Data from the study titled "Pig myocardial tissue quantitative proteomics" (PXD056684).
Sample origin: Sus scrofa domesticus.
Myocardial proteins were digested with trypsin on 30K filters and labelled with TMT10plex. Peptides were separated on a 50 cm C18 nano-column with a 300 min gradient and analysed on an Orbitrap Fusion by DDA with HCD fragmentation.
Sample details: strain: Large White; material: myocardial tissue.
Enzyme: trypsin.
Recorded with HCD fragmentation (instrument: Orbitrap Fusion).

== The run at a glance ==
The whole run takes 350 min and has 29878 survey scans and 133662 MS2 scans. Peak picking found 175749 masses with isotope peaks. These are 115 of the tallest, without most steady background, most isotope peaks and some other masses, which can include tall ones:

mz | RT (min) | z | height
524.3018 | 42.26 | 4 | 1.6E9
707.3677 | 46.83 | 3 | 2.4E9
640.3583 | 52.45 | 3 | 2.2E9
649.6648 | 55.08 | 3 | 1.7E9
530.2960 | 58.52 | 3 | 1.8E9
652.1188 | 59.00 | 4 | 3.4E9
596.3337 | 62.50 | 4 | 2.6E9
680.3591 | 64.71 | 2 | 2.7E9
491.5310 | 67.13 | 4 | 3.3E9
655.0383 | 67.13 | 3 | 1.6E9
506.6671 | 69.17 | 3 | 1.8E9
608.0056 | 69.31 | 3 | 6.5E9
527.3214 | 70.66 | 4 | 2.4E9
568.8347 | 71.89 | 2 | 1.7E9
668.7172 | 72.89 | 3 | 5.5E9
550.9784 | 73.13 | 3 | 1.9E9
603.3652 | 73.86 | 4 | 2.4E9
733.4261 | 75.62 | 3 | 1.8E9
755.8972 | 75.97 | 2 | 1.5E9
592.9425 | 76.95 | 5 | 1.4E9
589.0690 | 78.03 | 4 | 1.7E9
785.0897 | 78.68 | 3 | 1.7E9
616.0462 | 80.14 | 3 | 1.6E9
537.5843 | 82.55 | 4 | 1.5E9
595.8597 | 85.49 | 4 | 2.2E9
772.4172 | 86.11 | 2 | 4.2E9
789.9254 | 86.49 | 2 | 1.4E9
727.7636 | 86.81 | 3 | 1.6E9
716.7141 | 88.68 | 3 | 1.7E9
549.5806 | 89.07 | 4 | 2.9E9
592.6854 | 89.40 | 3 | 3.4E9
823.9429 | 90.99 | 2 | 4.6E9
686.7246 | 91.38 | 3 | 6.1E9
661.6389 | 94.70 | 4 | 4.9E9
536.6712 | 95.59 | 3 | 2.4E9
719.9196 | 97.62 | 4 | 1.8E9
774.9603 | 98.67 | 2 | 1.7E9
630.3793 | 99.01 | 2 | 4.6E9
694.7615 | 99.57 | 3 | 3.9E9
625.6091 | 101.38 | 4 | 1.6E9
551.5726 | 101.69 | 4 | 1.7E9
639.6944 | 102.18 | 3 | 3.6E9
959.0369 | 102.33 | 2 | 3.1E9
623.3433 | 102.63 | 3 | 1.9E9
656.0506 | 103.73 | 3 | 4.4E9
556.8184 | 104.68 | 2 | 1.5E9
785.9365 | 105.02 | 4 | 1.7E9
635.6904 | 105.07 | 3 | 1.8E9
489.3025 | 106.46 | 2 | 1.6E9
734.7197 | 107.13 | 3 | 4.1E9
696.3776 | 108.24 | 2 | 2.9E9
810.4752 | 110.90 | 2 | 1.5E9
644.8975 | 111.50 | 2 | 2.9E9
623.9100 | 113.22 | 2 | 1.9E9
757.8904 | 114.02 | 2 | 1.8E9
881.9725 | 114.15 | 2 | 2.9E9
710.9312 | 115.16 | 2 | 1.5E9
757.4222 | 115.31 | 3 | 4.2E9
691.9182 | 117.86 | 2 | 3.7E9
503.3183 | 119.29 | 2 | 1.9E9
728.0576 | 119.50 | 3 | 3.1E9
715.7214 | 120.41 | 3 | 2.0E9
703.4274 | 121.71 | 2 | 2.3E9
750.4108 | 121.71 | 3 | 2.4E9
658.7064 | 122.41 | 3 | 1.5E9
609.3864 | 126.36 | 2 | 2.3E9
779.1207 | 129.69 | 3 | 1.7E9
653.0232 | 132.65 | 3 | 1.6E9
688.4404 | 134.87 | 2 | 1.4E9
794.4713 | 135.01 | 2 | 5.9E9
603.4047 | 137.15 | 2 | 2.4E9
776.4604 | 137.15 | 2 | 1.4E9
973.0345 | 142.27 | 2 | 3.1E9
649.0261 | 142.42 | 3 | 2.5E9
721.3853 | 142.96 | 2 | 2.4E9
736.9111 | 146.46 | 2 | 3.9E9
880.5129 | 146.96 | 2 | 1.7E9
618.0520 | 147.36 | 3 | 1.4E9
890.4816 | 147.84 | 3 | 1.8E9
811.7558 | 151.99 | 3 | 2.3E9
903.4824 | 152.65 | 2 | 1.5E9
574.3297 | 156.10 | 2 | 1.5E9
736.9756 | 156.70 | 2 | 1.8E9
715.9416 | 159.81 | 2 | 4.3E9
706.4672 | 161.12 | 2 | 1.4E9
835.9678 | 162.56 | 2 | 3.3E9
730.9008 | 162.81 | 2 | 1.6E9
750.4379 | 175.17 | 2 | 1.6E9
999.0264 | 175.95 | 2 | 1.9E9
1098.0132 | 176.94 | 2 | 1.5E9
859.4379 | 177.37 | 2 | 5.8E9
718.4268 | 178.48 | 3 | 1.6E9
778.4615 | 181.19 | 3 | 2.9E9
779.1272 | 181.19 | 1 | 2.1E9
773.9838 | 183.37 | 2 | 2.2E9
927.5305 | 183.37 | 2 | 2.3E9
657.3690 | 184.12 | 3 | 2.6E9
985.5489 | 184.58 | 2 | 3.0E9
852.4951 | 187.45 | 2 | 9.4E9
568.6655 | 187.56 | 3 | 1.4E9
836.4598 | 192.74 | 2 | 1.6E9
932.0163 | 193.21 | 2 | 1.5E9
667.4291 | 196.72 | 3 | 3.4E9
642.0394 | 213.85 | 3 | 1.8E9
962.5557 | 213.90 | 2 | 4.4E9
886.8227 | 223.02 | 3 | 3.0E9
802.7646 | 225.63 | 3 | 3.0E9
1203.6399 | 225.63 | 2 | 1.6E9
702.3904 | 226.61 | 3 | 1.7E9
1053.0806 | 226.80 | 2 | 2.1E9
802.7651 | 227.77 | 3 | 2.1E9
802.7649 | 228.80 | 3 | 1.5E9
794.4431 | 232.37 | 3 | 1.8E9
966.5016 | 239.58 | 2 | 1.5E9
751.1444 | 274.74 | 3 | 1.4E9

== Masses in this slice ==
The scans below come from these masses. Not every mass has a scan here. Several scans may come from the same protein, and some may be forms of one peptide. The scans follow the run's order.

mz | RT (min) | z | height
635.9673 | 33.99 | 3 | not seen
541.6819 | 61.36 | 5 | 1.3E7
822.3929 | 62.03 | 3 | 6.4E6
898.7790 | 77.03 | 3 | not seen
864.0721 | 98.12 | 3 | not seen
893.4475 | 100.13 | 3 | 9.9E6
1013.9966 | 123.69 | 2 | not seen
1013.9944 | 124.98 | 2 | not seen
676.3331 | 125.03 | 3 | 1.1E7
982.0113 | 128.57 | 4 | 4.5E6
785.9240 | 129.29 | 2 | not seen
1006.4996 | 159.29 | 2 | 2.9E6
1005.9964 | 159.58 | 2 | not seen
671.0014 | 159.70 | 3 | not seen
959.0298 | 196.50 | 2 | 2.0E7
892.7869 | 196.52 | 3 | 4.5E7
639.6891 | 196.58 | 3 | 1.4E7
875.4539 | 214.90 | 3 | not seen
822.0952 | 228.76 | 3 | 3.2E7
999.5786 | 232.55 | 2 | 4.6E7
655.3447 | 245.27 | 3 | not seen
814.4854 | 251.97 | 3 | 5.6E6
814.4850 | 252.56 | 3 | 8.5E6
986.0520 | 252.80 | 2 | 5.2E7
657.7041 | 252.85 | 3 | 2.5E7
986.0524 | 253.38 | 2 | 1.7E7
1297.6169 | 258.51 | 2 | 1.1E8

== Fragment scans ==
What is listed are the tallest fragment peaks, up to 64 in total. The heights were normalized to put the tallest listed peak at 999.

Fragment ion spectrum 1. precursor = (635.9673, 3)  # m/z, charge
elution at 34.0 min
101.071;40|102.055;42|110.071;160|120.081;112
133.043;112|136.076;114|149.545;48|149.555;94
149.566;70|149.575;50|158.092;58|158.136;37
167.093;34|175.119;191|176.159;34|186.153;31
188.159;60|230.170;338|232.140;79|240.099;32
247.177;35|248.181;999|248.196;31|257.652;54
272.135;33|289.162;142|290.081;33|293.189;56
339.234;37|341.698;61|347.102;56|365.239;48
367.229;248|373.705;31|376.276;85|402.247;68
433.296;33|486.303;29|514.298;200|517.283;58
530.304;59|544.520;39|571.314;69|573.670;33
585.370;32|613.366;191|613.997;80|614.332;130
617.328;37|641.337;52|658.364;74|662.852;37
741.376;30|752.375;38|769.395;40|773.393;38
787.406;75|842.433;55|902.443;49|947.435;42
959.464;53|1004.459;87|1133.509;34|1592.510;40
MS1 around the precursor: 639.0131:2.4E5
Ion assignments: 101.071 (Q immonium), 102.055 (E immonium), 110.071 (H immonium), 120.081 (F immonium), 133.043 (C(cam) immonium), 158.092 (y1-NH3), 175.119 (y1), 230.170 (tag ion), 232.140 (y2), 257.652 (b2 2+), 272.135 (y3-NH3), 289.162 (y3), 290.081 (int(C(+57.02)E)), 339.234 (a1), 347.102 (int(C(+57.02)EG)), 367.229 (b1), 402.247 (y4), 486.303 (a2), 514.298 (b2), 530.304 (y5), 585.370 (a3), 613.366 (b3), 641.337 (y6-NH3), 658.364 (y6), 769.395 (y7-H2O), 773.393 (b4), 787.406 (y7), 902.443 (b5), 947.435 (y8), 959.464 (b6), 1004.459 (y9), 1133.509 (y10)
Shortlist:
- (+229.16)-HFVC(+57.02)EGC(+57.02)EQQLGGR: firm, 99%
From: LIM and cysteine-rich domains protein 1 (LMCD1, Q5PXT2)

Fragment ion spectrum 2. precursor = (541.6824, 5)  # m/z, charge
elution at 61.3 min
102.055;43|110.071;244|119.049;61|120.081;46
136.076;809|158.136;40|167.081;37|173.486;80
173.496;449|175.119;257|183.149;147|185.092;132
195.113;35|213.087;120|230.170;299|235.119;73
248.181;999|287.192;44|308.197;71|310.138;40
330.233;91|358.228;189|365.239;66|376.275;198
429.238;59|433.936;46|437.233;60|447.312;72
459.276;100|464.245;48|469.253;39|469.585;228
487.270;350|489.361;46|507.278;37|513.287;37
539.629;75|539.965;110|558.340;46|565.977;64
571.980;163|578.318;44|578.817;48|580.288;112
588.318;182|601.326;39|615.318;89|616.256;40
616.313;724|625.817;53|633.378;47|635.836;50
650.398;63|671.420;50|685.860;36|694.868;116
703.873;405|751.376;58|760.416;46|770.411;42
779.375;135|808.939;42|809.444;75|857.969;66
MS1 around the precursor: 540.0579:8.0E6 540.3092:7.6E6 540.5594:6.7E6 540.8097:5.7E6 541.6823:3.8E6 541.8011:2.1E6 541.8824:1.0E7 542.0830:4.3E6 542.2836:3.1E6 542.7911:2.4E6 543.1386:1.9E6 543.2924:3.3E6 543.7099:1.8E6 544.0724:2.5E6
Ion assignments: no assignments
Shortlist: unassigned

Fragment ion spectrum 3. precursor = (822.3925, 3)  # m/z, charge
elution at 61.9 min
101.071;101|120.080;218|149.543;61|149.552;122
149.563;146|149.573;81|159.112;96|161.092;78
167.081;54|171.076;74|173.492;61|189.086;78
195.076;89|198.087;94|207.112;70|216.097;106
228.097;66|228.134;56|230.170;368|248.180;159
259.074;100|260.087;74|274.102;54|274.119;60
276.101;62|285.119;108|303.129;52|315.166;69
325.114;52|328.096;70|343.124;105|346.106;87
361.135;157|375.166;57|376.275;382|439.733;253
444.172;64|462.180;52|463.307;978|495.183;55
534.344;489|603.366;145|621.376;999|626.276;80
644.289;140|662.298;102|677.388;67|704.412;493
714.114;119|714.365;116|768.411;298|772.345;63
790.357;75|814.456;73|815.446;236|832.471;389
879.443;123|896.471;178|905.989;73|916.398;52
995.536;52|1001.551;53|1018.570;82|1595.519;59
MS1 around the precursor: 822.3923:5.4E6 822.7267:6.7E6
Ion assignments: 101.071 (Q immonium), 120.080 (F immonium), 161.092 (a2), 171.076 (b2-H2O), 189.086 (b2), 198.087 (int(SQ-H2O)), 216.097 (int(SQ)), 228.097 (b3-H2O), 228.134 (int(VQ)), 230.170 (tag ion), 260.087 (int(SGD)), 274.102 (int(GDT)), 276.101 (int(QM(+15.99))), 285.119 (int(SSQ-H2O)), 303.129 (int(SSQ)), 315.166 (int(QSV)), 343.124 (b4-H2O), 361.135 (b4), 375.166 (int(VQM(+15.99))), 376.275 (y1), 439.733 (y6-H2O 2+), 444.172 (b5-H2O), 462.180 (b5), 463.307 (y2), 534.344 (y3), 603.366 (y4-H2O), 621.376 (y4), 644.289 (b7-H2O), 662.298 (b7), 704.412 (y5-CH4SO), 768.411 (y5), 772.345 (b8-H2O), 790.357 (b8), 832.471 (y6-CH4SO), 879.443 (y6-NH3), 896.471 (y6), 916.398 (b10-H2O), 995.536 (y7), 1018.570 (y8-CH4SO)
Shortlist:
- TSGDTSLQGSFSSQSVQM(+15.99)SASK(+229.16): firm, 99%
From: Titin (A0A8D1CN76)

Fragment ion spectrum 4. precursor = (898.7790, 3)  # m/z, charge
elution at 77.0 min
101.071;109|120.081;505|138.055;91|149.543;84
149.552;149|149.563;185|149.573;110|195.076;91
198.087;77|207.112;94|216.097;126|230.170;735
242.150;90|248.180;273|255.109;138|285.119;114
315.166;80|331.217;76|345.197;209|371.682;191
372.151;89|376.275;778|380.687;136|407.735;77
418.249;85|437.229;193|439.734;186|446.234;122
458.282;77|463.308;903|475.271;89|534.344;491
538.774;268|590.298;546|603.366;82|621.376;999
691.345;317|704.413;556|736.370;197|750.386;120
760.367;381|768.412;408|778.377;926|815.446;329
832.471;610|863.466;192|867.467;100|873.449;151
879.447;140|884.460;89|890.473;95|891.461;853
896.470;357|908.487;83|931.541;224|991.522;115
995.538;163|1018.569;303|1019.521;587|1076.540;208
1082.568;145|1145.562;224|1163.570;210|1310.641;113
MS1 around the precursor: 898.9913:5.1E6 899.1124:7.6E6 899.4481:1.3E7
Against scan 3, this peptide measures about 229.16 Da heavier. The peaks in common include scan 3's y1, y2, y3, y4, y5, y6 and y7. Moved by the same mass: scan 3's b2 to 418.249, b4 to 590.298, b5 to 691.345, b7 to 891.461, b8 to 1019.521.
Ion assignments: 101.071 (Q immonium), 120.081 (F immonium), 198.087 (int(SQ-H2O)), 216.097 (int(SQ)), 230.170 (tag ion), 242.150 (int(LQ)), 315.166 (int(QSV)), 331.217 (b1), 376.275 (y1), 418.249 (b2), 439.734 (y6-H2O 2+), 463.308 (y2), 475.271 (b3), 534.344 (y3), 590.298 (b4), 603.366 (y4-H2O), 621.376 (y4), 691.345 (b5), 704.413 (y5-CH4SO), 750.386 (a6), 760.367 (b6-H2O), 768.412 (y5), 778.377 (b6), 832.471 (y6-CH4SO), 863.466 (a7), 873.449 (b7-H2O), 879.447 (y6-NH3), 891.461 (b7), 896.470 (y6), 931.541 (y7-CH4SO), 991.522 (a8), 995.538 (y7), 1018.569 (y8-CH4SO), 1019.521 (b8), 1076.540 (b9), 1082.568 (y8), 1145.562 (b10-H2O), 1163.570 (b10), 1310.641 (b11)
Shortlist:
- (+229.16)-TSGDTSLQGSFSSQSVQM(+15.99)SASK(+229.16): firm, 99%
From: Titin (A0A8D1CN76)

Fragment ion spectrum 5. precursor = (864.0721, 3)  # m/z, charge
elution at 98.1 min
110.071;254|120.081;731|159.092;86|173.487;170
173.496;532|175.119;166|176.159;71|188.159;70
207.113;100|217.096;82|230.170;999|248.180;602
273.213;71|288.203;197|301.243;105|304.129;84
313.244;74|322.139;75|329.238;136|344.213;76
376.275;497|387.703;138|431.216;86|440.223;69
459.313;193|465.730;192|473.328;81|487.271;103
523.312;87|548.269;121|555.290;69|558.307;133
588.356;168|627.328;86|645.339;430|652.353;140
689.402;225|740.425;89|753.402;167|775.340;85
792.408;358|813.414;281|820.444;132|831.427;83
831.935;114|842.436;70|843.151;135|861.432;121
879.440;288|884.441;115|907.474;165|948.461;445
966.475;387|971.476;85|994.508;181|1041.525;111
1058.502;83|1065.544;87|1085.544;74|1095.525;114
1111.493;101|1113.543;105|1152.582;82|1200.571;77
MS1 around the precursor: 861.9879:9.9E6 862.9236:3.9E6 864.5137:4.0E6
Ion assignments: 120.081 (F immonium), 230.170 (tag ion), 304.129 (int(SFS-H2O)), 322.139 (int(SFS)), 376.275 (y1), 459.313 (y2-CH4SO), 487.271 (b2), 523.312 (y2), 558.307 (b3), 588.356 (y3-CH4SO), 627.328 (b4-H2O), 645.339 (b4), 652.353 (y3), 689.402 (y4-CH4SO), 753.402 (y4), 792.408 (b5), 820.444 (y5-CH4SO), 861.432 (b6-H2O), 879.440 (b6), 884.441 (y5), 907.474 (y6-CH4SO), 948.461 (b7-H2O), 966.475 (b7), 971.476 (y6), 994.508 (y7-CH4SO), 1058.502 (y7), 1065.544 (y8-CH4SO), 1085.544 (a8), 1095.525 (b8-H2O), 1113.543 (b8), 1152.582 (y9-CH4SO), 1200.571 (b9)
Shortlist:
- (+229.16)-QEASFSSFSSSSASSMTEM(+15.99)K(+229.16): firm, 99%
From: Titin (A0A8D1CN76)

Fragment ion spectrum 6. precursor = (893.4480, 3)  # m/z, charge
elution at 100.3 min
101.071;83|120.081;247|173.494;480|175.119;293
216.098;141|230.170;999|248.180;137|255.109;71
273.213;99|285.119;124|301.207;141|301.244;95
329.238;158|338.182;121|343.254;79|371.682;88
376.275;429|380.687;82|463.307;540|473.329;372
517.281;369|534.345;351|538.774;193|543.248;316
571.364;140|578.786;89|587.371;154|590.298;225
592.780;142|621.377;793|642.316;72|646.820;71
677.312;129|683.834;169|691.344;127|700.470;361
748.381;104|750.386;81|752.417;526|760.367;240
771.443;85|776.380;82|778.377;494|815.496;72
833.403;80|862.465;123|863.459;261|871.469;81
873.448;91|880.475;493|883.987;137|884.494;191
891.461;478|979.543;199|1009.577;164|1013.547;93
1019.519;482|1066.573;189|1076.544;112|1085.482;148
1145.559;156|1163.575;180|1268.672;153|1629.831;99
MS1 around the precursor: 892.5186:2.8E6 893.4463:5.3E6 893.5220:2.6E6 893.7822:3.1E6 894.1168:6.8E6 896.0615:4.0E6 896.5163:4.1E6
Against scan 4, the neutral mass is about 15.99 Da lighter. The peaks in common include that scan's b7, b8, b9, b10, y1, y2, y3 and y4. Moved by the same mass: scan 4's y5 to 752.417, y6 to 880.475, y7 to 979.543, y8 to 1066.573.
Ion assignments: 101.071 (Q immonium), 120.081 (F immonium), 216.098 (int(SQ)), 230.170 (tag ion), 376.275 (y1), 463.307 (y2), 534.345 (y3), 590.298 (b4), 621.377 (y4), 691.344 (b5), 750.386 (a6), 752.417 (y5), 760.367 (b6-H2O), 778.377 (b6), 862.465 (y6-H2O), 873.448 (b7-H2O), 880.475 (y6), 891.461 (b7), 979.543 (y7), 1019.519 (b8), 1066.573 (y8), 1076.544 (b9), 1145.559 (b10-H2O), 1163.575 (b10)
Shortlist:
- (+229.16)-TSGDTSLQGSFSSQSVQMSASK(+229.16): firm, 99%
From: Titin (A0A8D1CN76)
Likely also present: (+229.16)-ATDC(+57.02)VGHDVVTLLR (2+, m/z 892.98): 175.119 (y1), 517.281 (b3), 677.312 (b4), 700.470 (y6), 776.380 (b5), 815.496 (y7), 833.403 (b6), 1009.577 (y9), 1085.482 (b8), 1268.672 (y11)

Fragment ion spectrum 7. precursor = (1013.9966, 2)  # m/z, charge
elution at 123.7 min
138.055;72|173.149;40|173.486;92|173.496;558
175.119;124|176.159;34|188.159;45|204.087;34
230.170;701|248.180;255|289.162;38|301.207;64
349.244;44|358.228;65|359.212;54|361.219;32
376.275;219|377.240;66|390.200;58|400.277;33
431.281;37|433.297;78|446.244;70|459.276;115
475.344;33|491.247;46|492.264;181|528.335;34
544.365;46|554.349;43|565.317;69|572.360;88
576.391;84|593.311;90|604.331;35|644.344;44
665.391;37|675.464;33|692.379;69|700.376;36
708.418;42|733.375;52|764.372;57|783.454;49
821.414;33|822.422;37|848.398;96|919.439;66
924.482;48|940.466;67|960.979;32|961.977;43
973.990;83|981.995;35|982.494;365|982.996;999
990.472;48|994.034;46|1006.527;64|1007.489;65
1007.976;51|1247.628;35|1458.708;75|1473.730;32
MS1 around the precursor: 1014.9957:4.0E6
Ion assignments: 230.170 (tag ion), 359.212 (b1), 376.275 (y1), 433.297 (y2), 446.244 (b2), 565.317 (a3), 593.311 (b3), 692.379 (b4), 821.414 (b5), 981.995 (parent-CH4SO 2+)
Shortlist:
- (+229.16)-ESFVEM(+15.99)SSSSFMGK(+229.16): fair, 70%
- (+229.16)-ESFVEMSSSSFM(+15.99)GK(+229.16): speculative, 15%
From: Titin (A0A8D1CN76)

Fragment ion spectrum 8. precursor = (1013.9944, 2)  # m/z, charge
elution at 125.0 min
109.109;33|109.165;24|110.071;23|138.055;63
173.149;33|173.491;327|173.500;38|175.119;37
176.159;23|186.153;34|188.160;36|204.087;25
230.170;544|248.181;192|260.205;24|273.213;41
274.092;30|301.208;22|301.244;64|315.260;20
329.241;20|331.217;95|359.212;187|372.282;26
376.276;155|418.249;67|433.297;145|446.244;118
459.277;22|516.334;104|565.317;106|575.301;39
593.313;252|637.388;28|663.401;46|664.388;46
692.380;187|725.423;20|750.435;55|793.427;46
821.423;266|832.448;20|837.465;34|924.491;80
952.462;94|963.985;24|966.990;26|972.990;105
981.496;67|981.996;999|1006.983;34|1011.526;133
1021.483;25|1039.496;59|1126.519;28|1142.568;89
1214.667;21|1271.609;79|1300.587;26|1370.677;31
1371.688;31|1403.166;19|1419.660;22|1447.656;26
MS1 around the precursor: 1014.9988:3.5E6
Ion assignments: 230.170 (tag ion), 331.217 (a1), 359.212 (b1), 376.276 (y1), 418.249 (a2), 433.297 (y2), 446.244 (b2), 516.334 (y3-CH4SO), 565.317 (a3), 575.301 (b3-H2O), 593.313 (b3), 663.401 (y4-CH4SO), 664.388 (a4), 692.380 (b4), 750.435 (y5-CH4SO), 793.427 (a5), 821.423 (b5), 837.465 (y6-CH4SO), 924.491 (y7-CH4SO), 952.462 (b6), 981.996 (parent-CH4SO 2+), 1011.526 (y8-CH4SO), 1021.483 (b7-H2O), 1039.496 (b7), 1126.519 (b8), 1142.568 (y9-CH4SO), 1271.609 (y10-CH4SO), 1300.587 (b10), 1370.677 (y11-CH4SO), 1371.688 (y11-CH4SO M+1), 1419.660 (a11), 1447.656 (b11)
Shortlist:
- (+229.16)-ESFVEMSSSSFM(+15.99)GK(+229.16): firm, 99%
From: Titin (A0A8D1CN76)

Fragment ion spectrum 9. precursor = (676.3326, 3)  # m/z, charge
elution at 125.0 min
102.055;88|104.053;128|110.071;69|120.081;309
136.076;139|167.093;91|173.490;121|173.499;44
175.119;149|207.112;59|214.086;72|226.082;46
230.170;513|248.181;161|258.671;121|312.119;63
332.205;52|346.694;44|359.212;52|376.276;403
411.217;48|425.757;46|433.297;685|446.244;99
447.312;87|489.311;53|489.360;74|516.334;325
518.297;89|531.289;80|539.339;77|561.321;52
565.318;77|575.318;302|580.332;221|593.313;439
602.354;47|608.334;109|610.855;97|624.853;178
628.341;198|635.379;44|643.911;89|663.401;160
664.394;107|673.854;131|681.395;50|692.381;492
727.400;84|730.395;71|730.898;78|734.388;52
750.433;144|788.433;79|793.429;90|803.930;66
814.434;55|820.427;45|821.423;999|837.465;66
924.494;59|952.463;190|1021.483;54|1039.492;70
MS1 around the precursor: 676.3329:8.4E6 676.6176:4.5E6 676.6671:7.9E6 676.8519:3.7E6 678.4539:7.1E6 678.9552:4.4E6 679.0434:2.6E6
The same neutral mass as scan 8, in a different charge state and at about the same time. The peaks in common include scan 8's b2, b3, b4, b5, b6, b7, y1 and y2.
Ion assignments: 102.055 (E immonium), 104.053 (M immonium), 120.081 (F immonium), 230.170 (tag ion), 359.212 (b1), 376.276 (y1), 433.297 (y2), 446.244 (b2), 516.334 (y3-CH4SO), 565.318 (a3), 580.332 (y3), 593.313 (b3), 663.401 (y4-CH4SO), 692.381 (b4), 727.400 (y4), 750.433 (y5-CH4SO), 793.429 (a5), 814.434 (y5), 821.423 (b5), 837.465 (y6-CH4SO), 924.494 (y7-CH4SO), 952.463 (b6), 1021.483 (b7-H2O), 1039.492 (b7)
Shortlist:
- (+229.16)-ESFVEMSSSSFM(+15.99)GK(+229.16): firm, 99%
From: Titin (A0A8D1CN76)

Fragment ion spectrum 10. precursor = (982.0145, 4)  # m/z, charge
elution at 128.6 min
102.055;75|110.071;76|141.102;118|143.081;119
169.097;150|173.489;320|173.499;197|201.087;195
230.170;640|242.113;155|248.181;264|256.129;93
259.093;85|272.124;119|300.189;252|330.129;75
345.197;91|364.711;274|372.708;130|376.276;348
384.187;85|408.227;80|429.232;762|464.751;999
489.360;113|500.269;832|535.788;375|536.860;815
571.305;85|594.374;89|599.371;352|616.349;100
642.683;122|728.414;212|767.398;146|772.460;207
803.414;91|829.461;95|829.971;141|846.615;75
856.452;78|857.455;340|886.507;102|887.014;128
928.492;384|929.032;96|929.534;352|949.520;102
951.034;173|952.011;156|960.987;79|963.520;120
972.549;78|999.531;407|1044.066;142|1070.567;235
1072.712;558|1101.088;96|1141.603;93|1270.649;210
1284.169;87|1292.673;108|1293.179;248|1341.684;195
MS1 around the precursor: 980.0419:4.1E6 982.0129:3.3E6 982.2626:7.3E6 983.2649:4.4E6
Ion assignments: 102.055 (E immonium), 141.102 (int(AP-CO)), 143.081 (int(AA)), 169.097 (int(AP)), 201.087 (int(EA)), 230.170 (tag ion), 242.113 (b2), 256.129 (int(PAS)), 259.093 (int(EE)), 272.124 (int(EAA)), 300.189 (b3 2+), 330.129 (int(EEA)), 364.711 (b4 2+), 376.276 (y1), 384.187 (int(PASQ)), 429.232 (b5 2+), 464.751 (b6 2+), 489.360 (y2), 500.269 (b7 2+), 535.788 (b8 2+), 536.860 (y5 2+), 571.305 (b9 2+), 594.374 (y6 2+), 599.371 (b3), 616.349 (int(K(+229.16)EE)), 728.414 (b4), 772.460 (y9 2+), 829.461 (a5), 829.971 (y10 2+), 846.615 (y3), 857.455 (b5), 886.507 (y11 2+), 887.014 (y11 2+ M+1), 928.492 (b6), 951.034 (y12 2+), 999.531 (b7), 1044.066 (y14 2+), 1070.567 (b8), 1072.712 (y5), 1101.088 (y15 2+), 1141.603 (b9), 1270.649 (b10), 1284.169 (y19-NH3 2+), 1292.673 (y19 2+), 1293.179 (y19 2+ M+1), 1341.684 (b11)
Shortlist:
- (+42.01)-AQK(+229.16)EEAAAAEAPASQNGEELDNLEDPEK(+229.16)LK(+229.16): firm, 99%
From: mRNA(cytosine(6666)) deaminase (APOBEC2, A0A8D0XF77)

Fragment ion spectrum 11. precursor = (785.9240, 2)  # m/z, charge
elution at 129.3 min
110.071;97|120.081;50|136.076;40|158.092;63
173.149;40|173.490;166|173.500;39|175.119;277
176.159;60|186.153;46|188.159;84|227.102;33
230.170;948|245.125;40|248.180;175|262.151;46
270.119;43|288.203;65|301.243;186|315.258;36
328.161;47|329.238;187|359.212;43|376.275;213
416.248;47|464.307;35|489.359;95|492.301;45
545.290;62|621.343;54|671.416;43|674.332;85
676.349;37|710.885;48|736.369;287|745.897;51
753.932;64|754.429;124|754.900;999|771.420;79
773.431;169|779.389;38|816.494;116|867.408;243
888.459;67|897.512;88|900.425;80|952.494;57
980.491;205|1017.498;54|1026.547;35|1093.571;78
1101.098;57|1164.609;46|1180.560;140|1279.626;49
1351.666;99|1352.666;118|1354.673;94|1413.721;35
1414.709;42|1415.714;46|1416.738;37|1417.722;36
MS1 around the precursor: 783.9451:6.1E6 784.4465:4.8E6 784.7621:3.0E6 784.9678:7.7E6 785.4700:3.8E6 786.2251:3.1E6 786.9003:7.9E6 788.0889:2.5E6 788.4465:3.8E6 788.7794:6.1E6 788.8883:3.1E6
Ion assignments: 158.092 (y1-NH3), 175.119 (y1), 230.170 (tag ion), 288.203 (y2), 416.248 (b1), 545.290 (b2), 671.416 (y6), 674.332 (b3), 897.512 (y8), 900.425 (b5), 1026.547 (y9)
Shortlist:
- (+229.16)-WEEPEIQAALR: fair, 80%
- none of these: speculative, 20%
From: mRNA(cytosine(6666)) deaminase (APOBEC2, A0A8D0XF77), if the peptide is right

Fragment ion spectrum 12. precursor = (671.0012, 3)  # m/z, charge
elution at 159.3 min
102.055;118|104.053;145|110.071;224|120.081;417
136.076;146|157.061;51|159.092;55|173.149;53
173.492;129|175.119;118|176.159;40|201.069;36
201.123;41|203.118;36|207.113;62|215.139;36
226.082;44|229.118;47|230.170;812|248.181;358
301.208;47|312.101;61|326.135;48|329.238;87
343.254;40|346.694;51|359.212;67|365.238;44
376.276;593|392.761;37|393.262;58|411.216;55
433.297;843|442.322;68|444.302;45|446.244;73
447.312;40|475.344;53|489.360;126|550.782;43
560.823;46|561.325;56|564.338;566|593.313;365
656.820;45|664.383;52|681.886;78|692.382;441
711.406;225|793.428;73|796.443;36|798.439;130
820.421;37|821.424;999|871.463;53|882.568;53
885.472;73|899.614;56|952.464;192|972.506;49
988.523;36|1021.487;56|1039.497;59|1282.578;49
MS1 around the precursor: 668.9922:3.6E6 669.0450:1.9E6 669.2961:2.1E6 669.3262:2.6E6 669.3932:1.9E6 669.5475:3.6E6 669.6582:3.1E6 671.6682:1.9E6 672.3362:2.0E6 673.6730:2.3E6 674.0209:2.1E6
Against scan 8, the neutral mass is about 15.99 Da lighter. Shared peaks include that scan's b2, b3, b4, b5, b6, b7, y1 and y2.
Ion assignments: 102.055 (E immonium), 104.053 (M immonium), 120.081 (F immonium), 201.123 (int(VE-CO)), 229.118 (int(VE)), 230.170 (tag ion), 359.212 (b1), 376.276 (y1), 433.297 (y2), 446.244 (b2), 564.338 (y3), 593.313 (b3), 664.383 (a4), 692.382 (b4), 711.406 (y4), 793.428 (a5), 798.439 (y5), 821.424 (b5), 885.472 (y6), 952.464 (b6), 972.506 (y7), 1021.487 (b7-H2O), 1039.497 (b7), 1282.578 (b10-H2O)
Shortlist:
- (+229.16)-ESFVEMSSSSFMGK(+229.16): firm, 99%
From: Titin (A0A8D1CN76)

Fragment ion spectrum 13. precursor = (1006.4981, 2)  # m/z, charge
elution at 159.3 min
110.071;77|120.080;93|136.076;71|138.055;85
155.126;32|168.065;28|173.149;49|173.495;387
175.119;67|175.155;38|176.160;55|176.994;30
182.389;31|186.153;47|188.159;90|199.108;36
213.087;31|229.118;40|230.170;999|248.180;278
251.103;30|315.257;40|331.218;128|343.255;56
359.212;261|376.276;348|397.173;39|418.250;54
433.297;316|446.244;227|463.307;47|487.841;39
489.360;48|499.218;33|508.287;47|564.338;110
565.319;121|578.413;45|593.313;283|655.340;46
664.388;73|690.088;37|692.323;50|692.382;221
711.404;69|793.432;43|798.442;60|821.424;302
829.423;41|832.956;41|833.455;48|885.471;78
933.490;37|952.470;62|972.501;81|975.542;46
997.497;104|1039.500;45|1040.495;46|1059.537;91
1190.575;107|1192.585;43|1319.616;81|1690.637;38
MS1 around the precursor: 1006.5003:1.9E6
Ion assignments: 120.080 (F immonium), 229.118 (int(VE)), 230.170 (tag ion), 331.218 (a1), 359.212 (b1), 376.276 (y1), 418.250 (a2), 433.297 (y2), 446.244 (b2), 564.338 (y3), 565.319 (a3), 593.313 (b3), 664.388 (a4), 692.382 (b4), 711.404 (y4), 793.432 (a5), 798.442 (y5), 821.424 (b5), 885.471 (y6), 952.470 (b6), 972.501 (y7), 1039.500 (b7), 1040.495 (b7 M+1), 1059.537 (y8), 1190.575 (y9), 1319.616 (y10)
Shortlist:
- (+229.16)-ESFVEMSSSSFMGK(+229.16) as its M+1 isotope: firm, 99%
From: Titin (A0A8D1CN76)

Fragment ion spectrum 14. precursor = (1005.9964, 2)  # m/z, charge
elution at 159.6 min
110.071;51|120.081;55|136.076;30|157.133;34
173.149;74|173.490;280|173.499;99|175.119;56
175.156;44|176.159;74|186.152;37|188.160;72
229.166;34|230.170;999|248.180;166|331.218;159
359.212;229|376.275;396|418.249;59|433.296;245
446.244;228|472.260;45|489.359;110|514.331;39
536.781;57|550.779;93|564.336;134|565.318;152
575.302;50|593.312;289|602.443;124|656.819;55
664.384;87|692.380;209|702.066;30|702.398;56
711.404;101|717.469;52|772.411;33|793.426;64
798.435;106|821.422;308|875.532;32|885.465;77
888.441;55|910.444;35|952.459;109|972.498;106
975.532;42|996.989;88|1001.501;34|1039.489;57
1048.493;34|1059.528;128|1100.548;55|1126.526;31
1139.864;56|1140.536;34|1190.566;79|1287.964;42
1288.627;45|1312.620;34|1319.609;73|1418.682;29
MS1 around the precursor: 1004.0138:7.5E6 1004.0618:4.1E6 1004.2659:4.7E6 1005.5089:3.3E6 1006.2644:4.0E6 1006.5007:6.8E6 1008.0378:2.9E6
Same neutral mass as scan 12, at another charge and at about the same time. The peaks in common include scan 12's b7, y1, y2, y3, y4, y5, y6 and y7.
Ion assignments: 120.081 (F immonium), 230.170 (tag ion), 331.218 (a1), 359.212 (b1), 376.275 (y1), 418.249 (a2), 433.296 (y2), 446.244 (b2), 564.336 (y3), 565.318 (a3), 575.302 (b3-H2O), 593.312 (b3), 664.384 (a4), 692.380 (b4), 711.404 (y4), 793.426 (a5), 798.435 (y5), 821.422 (b5), 885.465 (y6), 952.459 (b6), 972.498 (y7), 996.989 (parent-H2O 2+), 1039.489 (b7), 1059.528 (y8), 1126.526 (b8), 1190.566 (y9), 1319.609 (y10), 1418.682 (y11)
Shortlist:
- (+229.16)-ESFVEMSSSSFMGK(+229.16): firm, 99%
From: Titin (A0A8D1CN76)

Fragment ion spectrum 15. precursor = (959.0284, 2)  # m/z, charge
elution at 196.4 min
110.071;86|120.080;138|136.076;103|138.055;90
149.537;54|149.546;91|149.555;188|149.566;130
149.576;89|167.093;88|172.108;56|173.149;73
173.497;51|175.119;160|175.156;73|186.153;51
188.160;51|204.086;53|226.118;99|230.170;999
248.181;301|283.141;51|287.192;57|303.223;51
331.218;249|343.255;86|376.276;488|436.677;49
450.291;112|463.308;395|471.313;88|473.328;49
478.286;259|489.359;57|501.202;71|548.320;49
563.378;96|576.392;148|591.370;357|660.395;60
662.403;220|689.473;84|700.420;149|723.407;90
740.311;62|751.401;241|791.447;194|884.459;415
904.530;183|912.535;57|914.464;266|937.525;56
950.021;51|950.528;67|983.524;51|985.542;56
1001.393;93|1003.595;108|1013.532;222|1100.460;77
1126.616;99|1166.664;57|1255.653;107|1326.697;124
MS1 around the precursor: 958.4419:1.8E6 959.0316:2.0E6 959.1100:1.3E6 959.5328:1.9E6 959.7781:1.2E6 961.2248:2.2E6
Ion assignments: 120.080 (F immonium), 136.076 (Y immonium), 230.170 (tag ion), 303.223 (a1), 331.218 (b1), 376.276 (y1), 450.291 (a2), 463.308 (y2), 478.286 (b2), 563.378 (a3), 591.370 (b3), 662.403 (y4), 723.407 (a4), 751.401 (b4), 791.447 (y5), 904.530 (y6), 914.464 (b5), 950.021 (parent-H2O 2+), 950.528 (parent-H2O 2+ M+1), 985.542 (a6), 1003.595 (y7), 1013.532 (b6), 1126.616 (b7), 1166.664 (y8), 1255.653 (b8), 1326.697 (b9)
Shortlist:
- (+229.16)-TFLC(+57.02)YVIEAQSK(+229.16): firm, 99%
From: mRNA(cytosine(6666)) deaminase (APOBEC2, A0A8D0XF77)

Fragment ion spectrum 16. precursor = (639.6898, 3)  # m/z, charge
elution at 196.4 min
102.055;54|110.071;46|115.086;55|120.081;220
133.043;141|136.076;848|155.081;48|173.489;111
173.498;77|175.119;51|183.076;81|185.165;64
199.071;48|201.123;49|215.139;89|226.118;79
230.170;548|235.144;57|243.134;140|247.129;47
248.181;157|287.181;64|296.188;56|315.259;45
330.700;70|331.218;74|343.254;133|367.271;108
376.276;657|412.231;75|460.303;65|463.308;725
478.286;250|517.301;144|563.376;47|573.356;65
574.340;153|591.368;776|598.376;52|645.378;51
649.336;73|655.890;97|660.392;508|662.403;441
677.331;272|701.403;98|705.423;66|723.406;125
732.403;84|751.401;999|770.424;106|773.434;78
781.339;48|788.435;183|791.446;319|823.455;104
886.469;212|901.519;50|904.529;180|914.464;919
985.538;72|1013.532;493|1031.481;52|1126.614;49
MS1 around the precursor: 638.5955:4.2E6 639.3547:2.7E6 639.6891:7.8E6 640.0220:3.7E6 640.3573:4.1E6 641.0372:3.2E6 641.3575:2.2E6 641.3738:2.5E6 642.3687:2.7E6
The same neutral mass as scan 15, at another charge and at about the same time. The peaks in common include scan 15's b5, b6, b7, y1, y2, y4, y5 and y6.
Ion assignments: 102.055 (E immonium), 120.081 (F immonium), 133.043 (C(cam) immonium), 136.076 (Y immonium), 215.139 (int(IE-CO)), 230.170 (tag ion), 243.134 (int(IE)), 287.181 (y3-H2O 2+), 296.188 (y3 2+), 331.218 (b1), 376.276 (y1), 463.308 (y2), 478.286 (b2), 563.376 (a3), 573.356 (b3-H2O), 574.340 (y3-NH3), 591.368 (b3), 645.378 (y4-NH3), 662.403 (y4), 723.406 (a4), 751.401 (b4), 773.434 (y5-H2O), 791.446 (y5), 886.469 (a5), 904.529 (y6), 914.464 (b5), 985.538 (a6), 1013.532 (b6), 1126.614 (b7)
Shortlist:
- (+229.16)-TFLC(+57.02)YVIEAQSK(+229.16): firm, 99%
From: mRNA(cytosine(6666)) deaminase (APOBEC2, A0A8D0XF77)

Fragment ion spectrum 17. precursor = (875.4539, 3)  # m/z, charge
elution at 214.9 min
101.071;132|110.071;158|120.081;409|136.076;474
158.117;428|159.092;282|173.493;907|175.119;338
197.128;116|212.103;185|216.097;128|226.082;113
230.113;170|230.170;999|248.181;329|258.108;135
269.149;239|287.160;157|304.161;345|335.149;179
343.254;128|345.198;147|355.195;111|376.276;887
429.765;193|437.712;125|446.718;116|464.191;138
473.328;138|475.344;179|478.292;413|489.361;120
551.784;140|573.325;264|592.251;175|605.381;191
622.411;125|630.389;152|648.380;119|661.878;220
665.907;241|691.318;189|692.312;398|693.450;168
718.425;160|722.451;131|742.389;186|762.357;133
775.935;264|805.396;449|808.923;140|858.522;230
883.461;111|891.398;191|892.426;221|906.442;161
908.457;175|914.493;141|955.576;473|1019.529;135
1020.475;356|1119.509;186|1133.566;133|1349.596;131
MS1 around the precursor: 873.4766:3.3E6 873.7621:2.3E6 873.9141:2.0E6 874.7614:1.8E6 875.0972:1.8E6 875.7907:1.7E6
Ion assignments: 101.071 (Q immonium), 120.081 (F immonium), 136.076 (Y immonium), 159.092 (W immonium), 230.170 (tag ion), 345.198 (b1), 355.195 (int(PGVT)), 376.276 (y1), 429.765 (y6 2+), 478.292 (y7 2+), 605.381 (y3), 805.396 (b5), 858.522 (y6), 906.442 (b6), 955.576 (y7), 1019.529 (b7)
Shortlist:
- (+229.16)-DPTFDTITYEWAPPGVTQK(+229.16): good, 90%
From: LIM and cysteine-rich domains protein 1 (LMCD1, Q5PXT2)

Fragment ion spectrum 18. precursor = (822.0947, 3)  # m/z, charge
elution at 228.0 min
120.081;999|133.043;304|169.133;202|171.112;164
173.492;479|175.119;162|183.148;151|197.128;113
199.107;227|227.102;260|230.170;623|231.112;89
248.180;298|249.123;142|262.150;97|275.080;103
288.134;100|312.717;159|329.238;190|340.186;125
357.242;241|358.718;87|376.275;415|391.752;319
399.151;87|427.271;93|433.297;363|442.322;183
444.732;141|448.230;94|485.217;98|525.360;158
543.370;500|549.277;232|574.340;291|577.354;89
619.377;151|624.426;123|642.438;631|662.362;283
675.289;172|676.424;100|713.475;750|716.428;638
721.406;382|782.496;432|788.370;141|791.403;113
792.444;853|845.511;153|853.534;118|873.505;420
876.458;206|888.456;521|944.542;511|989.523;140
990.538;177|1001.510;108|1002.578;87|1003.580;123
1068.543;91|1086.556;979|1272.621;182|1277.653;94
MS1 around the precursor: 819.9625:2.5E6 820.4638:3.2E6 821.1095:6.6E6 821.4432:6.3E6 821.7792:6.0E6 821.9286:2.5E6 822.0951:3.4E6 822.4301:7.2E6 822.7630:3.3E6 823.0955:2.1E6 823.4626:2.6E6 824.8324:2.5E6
Ion assignments: 120.081 (F immonium), 133.043 (C(cam) immonium), 171.112 (int(VA)), 175.119 (y1), 199.107 (int(PT)), 227.102 (int(EP)), 230.170 (tag ion), 231.112 (int(FT-H2O)), 249.123 (int(FT)), 262.150 (y2), 288.134 (int(TW)), 329.238 (b1), 340.186 (int(PEI)), 442.322 (b2), 444.732 (y7 2+), 448.230 (y3), 525.360 (b3-H2O), 543.370 (b3), 549.277 (y4), 624.426 (b4-H2O), 642.438 (b4), 662.362 (y5), 713.475 (b5), 791.403 (y6), 845.511 (a6), 873.505 (b6), 888.456 (y7), 944.542 (b7), 1086.556 (y9), 1272.621 (y11)
Shortlist:
- (+229.16)-VLTVAC(+57.02)AFTGEPTPEITWSR: firm, 99%
From: Titin (A0A8D1CN76)
Likely also present: (+229.16)-SVSAFAPIC(+57.02)NPVLC(+57.02)PWGK(+229.16) (3+, m/z 821.11): 376.275 (y1), 433.297 (y2), 574.340 (b4), 619.377 (y3), 716.428 (y4), 721.406 (b5), 792.444 (b6), 876.458 (y5), 1002.578 (b8)

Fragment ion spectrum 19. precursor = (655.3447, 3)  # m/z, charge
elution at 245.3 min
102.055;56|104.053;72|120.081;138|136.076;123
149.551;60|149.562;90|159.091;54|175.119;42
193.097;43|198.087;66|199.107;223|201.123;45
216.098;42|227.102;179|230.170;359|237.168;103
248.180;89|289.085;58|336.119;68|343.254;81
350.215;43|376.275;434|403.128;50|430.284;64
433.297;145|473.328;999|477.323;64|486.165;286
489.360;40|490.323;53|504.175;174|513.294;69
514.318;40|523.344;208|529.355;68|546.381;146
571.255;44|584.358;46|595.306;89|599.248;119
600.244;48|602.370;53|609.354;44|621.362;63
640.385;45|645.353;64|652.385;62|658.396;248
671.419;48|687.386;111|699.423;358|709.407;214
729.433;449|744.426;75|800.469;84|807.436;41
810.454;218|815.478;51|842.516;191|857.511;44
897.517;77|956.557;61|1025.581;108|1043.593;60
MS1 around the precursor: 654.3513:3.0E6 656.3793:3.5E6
Ion assignments: 102.055 (E immonium), 104.053 (M immonium), 120.081 (F immonium), 159.091 (W immonium), 175.119 (y1), 230.170 (tag ion), 343.254 (b1), 490.323 (b2), 621.362 (b3), 671.419 (y6), 800.469 (y7), 807.436 (b4), 897.517 (y8)
Shortlist:
- (+229.16)-LFMWEEPEIQAALR as its M+2 isotope: fair, 70%
- none of these: speculative, 30%
From: mRNA(cytosine(6666)) deaminase (APOBEC2, A0A8D0XF77), if the peptide is right

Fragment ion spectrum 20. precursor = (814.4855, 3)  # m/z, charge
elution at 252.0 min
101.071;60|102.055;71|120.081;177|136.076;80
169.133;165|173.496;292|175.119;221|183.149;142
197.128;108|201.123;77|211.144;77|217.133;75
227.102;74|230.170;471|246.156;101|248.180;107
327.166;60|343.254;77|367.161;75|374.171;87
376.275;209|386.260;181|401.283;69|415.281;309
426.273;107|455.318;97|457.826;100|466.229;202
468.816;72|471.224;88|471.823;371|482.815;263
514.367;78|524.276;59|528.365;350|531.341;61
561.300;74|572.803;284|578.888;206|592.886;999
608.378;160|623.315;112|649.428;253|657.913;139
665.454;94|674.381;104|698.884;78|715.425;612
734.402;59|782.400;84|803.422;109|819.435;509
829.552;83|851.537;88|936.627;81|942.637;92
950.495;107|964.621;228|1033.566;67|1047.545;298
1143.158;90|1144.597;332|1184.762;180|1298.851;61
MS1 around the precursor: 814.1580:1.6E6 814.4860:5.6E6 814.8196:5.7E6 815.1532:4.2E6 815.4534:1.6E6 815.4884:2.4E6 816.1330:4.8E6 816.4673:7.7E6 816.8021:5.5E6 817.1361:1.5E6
Ion assignments: 102.055 (E immonium), 120.081 (F immonium), 175.119 (y1), 183.149 (int(LP-CO)), 201.123 (int(VT)), 211.144 (int(LP)), 230.170 (tag ion), 343.254 (b1), 374.171 (int(PFE)), 415.281 (b3 2+), 471.224 (int(PPFE)), 471.823 (b4 2+), 524.276 (y9 2+), 528.365 (b5 2+), 561.300 (y5), 572.803 (y10 2+), 592.886 (b6 2+), 649.428 (b7 2+), 674.381 (y6), 803.422 (y7), 829.552 (b3), 942.637 (b4), 950.495 (y8), 1047.545 (y9), 1144.597 (y10), 1184.762 (b6)
Shortlist:
- (+229.16)-LK(+229.16)ELIELPPFEIVTGER: firm, 99%
From: mRNA(cytosine(6666)) deaminase (APOBEC2, A0A8D0XF77)

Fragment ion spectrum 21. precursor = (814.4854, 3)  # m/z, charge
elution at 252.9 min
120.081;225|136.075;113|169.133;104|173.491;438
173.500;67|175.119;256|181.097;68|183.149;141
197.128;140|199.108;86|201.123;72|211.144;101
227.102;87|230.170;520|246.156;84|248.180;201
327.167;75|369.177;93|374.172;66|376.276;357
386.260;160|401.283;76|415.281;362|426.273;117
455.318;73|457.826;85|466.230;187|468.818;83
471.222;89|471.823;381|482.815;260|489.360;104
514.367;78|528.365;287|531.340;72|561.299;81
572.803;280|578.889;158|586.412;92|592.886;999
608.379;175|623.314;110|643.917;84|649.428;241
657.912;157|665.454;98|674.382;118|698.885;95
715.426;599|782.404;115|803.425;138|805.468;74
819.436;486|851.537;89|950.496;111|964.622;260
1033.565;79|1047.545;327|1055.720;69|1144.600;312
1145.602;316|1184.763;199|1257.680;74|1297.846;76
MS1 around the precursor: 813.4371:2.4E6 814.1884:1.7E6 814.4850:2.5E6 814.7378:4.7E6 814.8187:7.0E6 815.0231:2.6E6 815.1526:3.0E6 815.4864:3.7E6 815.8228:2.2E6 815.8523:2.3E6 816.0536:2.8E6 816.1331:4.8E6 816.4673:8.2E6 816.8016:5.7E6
Same precursor as scan 20. Shared peaks include that scan's y1, y5, y6, y7, y8, y9, y10 and y10 2+.
Ion assignments: 120.081 (F immonium), 175.119 (y1), 181.097 (y3 2+), 230.170 (tag ion), 374.172 (int(PFE)), 415.281 (b3 2+), 471.222 (int(PPFE)), 471.823 (b4 2+), 528.365 (b5 2+), 561.299 (y5), 572.803 (y10 2+), 592.886 (b6 2+), 649.428 (b7 2+), 674.382 (y6), 803.425 (y7), 950.496 (y8), 1047.545 (y9), 1055.720 (b5), 1144.600 (y10), 1145.602 (y10 M+1), 1184.763 (b6), 1257.680 (y11), 1297.846 (b7)
Shortlist:
- (+229.16)-LK(+229.16)ELIELPPFEIVTGER: firm, 99%
From: mRNA(cytosine(6666)) deaminase (APOBEC2, A0A8D0XF77)

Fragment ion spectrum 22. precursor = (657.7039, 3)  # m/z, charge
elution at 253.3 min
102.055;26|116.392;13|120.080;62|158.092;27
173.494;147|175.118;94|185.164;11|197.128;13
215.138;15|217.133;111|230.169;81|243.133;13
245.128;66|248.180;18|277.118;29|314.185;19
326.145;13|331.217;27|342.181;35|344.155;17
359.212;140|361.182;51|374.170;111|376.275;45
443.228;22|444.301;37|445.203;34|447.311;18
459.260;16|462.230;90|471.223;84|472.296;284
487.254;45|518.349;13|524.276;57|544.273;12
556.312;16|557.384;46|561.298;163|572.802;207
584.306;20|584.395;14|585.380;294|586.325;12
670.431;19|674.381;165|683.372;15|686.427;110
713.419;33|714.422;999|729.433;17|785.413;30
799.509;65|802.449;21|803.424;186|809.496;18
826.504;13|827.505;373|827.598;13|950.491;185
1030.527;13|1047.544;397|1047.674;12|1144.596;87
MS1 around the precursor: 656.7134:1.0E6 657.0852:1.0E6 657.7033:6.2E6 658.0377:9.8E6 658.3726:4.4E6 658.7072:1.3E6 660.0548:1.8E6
Compared with scan 21, the neutral mass is about 470.34 Da lighter. The peaks in common include that scan's y1, y5, y6, y7, y8, y9, y10 and y10 2+. Moved by the same mass: scan 21's b5 to 585.380 (b3 here), b6 to 714.422 (b4 here), b7 to 827.505 (b5 here).
Ion assignments: 102.055 (E immonium), 120.080 (F immonium), 158.092 (y1-NH3), 175.118 (y1), 215.138 (int(IE-CO)), 217.133 (int(PF-CO)), 230.169 (tag ion), 243.133 (int(IE)), 245.128 (int(PF)), 277.118 (int(FE)), 331.217 (a1), 342.181 (int(PPF)), 344.155 (y3-NH3), 359.212 (b1), 361.182 (y3), 374.170 (int(PFE)), 444.301 (a2), 445.203 (y4-NH3), 462.230 (y4), 471.223 (int(PPFE)), 472.296 (b2), 487.254 (int(PFEI)), 524.276 (y9 2+), 544.273 (y5-NH3), 557.384 (a3), 561.298 (y5), 572.802 (y10 2+), 584.306 (int(PPFEI)), 585.380 (b3), 586.325 (int(PFEIV)), 674.381 (y6), 683.372 (int(PPFEIV)), 686.427 (a4), 714.422 (b4), 785.413 (y7-H2O), 799.509 (a5), 803.424 (y7), 809.496 (b5-H2O), 827.505 (b5), 950.491 (y8), 1030.527 (y9-NH3), 1047.544 (y9), 1144.596 (y10)
Shortlist:
- (+229.16)-ELIELPPFEIVTGER: firm, 99%
From: mRNA(cytosine(6666)) deaminase (APOBEC2, A0A8D0XF77)

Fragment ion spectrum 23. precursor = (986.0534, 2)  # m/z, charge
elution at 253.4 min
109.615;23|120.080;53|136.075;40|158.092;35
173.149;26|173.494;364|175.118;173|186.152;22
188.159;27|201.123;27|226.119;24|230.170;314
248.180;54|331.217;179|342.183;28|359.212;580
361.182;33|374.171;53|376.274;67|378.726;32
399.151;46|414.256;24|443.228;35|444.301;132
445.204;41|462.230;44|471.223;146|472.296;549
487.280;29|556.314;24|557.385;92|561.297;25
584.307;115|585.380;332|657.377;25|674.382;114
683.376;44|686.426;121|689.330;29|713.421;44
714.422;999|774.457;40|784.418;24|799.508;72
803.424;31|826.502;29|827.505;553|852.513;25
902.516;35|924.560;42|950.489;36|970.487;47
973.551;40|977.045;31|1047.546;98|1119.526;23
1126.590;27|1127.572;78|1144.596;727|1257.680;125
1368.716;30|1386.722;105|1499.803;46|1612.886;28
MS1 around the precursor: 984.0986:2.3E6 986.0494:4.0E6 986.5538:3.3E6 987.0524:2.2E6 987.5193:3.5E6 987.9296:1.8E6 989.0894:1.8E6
The same neutral mass as scan 22, at another charge and at about the same time. Recurring here: that scan's y3, y4, y5, y6, y7, y8, y9 and y10.
Ion assignments: 120.080 (F immonium), 158.092 (y1-NH3), 175.118 (y1), 201.123 (int(VT)), 230.170 (tag ion), 331.217 (a1), 342.183 (int(PPF)), 359.212 (b1), 361.182 (y3), 374.171 (int(PFE)), 444.301 (a2), 445.204 (y4-NH3), 462.230 (y4), 471.223 (int(PPFE)), 472.296 (b2), 557.385 (a3), 561.297 (y5), 584.307 (int(PPFEI)), 585.380 (b3), 674.382 (y6), 683.376 (int(PPFEIV)), 686.426 (a4), 714.422 (b4), 799.508 (a5), 803.424 (y7), 827.505 (b5), 924.560 (b6), 950.489 (y8), 977.045 (parent-H2O 2+), 1047.546 (y9), 1126.590 (y10-H2O), 1127.572 (y10-NH3), 1144.596 (y10), 1257.680 (y11), 1368.716 (y12-H2O), 1386.722 (y12), 1499.803 (y13), 1612.886 (y14)
Shortlist:
- (+229.16)-ELIELPPFEIVTGER: firm, 99%
From: mRNA(cytosine(6666)) deaminase (APOBEC2, A0A8D0XF77)

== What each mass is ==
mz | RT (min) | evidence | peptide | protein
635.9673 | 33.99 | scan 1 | (+229.16)-HFVC(+57.02)EGC(+57.02)EQQLGGR | LMCD1
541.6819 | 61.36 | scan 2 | unknown | -
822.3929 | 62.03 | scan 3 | TSGDTSLQGSFSSQSVQM(+15.99)SASK(+229.16) | Titin (A0A8D1CN76)
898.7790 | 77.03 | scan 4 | (+229.16)-TSGDTSLQGSFSSQSVQM(+15.99)SASK(+229.16) | Titin (A0A8D1CN76)
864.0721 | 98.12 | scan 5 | (+229.16)-QEASFSSFSSSSASSMTEM(+15.99)K(+229.16) | Titin (A0A8D1CN76)
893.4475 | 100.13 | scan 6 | (+229.16)-TSGDTSLQGSFSSQSVQMSASK(+229.16) | Titin (A0A8D1CN76)
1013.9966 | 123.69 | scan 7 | (+229.16)-ESFVEM(+15.99)SSSSFMGK(+229.16) (site uncertain) | Titin (A0A8D1CN76)
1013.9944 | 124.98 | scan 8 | (+229.16)-ESFVEMSSSSFM(+15.99)GK(+229.16) | Titin (A0A8D1CN76)
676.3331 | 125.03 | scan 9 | (+229.16)-ESFVEMSSSSFM(+15.99)GK(+229.16) | Titin (A0A8D1CN76)
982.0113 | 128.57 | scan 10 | (+42.01)-AQK(+229.16)EEAAAAEAPASQNGEELDNLEDPEK(+229.16)LK(+229.16) | APOBEC2
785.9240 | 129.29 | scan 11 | (+229.16)-WEEPEIQAALR (uncertain) | APOBEC2, if the peptide is right
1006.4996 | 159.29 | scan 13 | (+229.16)-ESFVEMSSSSFMGK(+229.16) as its M+1 isotope | Titin (A0A8D1CN76)
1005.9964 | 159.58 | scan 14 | (+229.16)-ESFVEMSSSSFMGK(+229.16) | Titin (A0A8D1CN76)
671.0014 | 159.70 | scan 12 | (+229.16)-ESFVEMSSSSFMGK(+229.16) | Titin (A0A8D1CN76)
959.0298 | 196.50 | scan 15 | (+229.16)-TFLC(+57.02)YVIEAQSK(+229.16) | APOBEC2
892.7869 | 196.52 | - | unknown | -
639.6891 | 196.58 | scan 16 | (+229.16)-TFLC(+57.02)YVIEAQSK(+229.16) | APOBEC2
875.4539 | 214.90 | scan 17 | (+229.16)-DPTFDTITYEWAPPGVTQK(+229.16) | LMCD1
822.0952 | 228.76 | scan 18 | (+229.16)-VLTVAC(+57.02)AFTGEPTPEITWSR | Titin (A0A8D1CN76)
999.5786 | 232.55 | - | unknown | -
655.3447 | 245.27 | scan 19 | (+229.16)-LFMWEEPEIQAALR as its M+2 isotope (uncertain) | APOBEC2, if the peptide is right
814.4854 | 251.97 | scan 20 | (+229.16)-LK(+229.16)ELIELPPFEIVTGER | APOBEC2
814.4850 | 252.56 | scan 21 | (+229.16)-LK(+229.16)ELIELPPFEIVTGER | APOBEC2
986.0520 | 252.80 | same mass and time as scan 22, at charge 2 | (+229.16)-ELIELPPFEIVTGER | APOBEC2
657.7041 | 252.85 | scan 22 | (+229.16)-ELIELPPFEIVTGER | APOBEC2
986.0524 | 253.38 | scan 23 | (+229.16)-ELIELPPFEIVTGER | APOBEC2
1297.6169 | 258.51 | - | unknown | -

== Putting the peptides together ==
- Scans 1 and 17: 2 peptides of LIM and cysteine-rich domains protein 1 (LMCD1, Q5PXT2). These scans cover residues 110-128 and 330-343 of its 363 residues.
- Scans 3, 4, 5, 6, 7, 8, 9, 12, 13, 14 and 18: 4 peptides of Titin (A0A8D1CN76). These scans cover residues 26837-26878, 26892-26905 and 26944-26963 of its 27023 residues.
- Scans 10, 15, 16, 20, 21, 22 and 23: 4 peptides of mRNA(cytosine(6666)) deaminase (APOBEC2, A0A8D0XF77). These scans cover residues 2-46 and 68-79 of its 224 residues. Scans 11 and 19 may belong here too.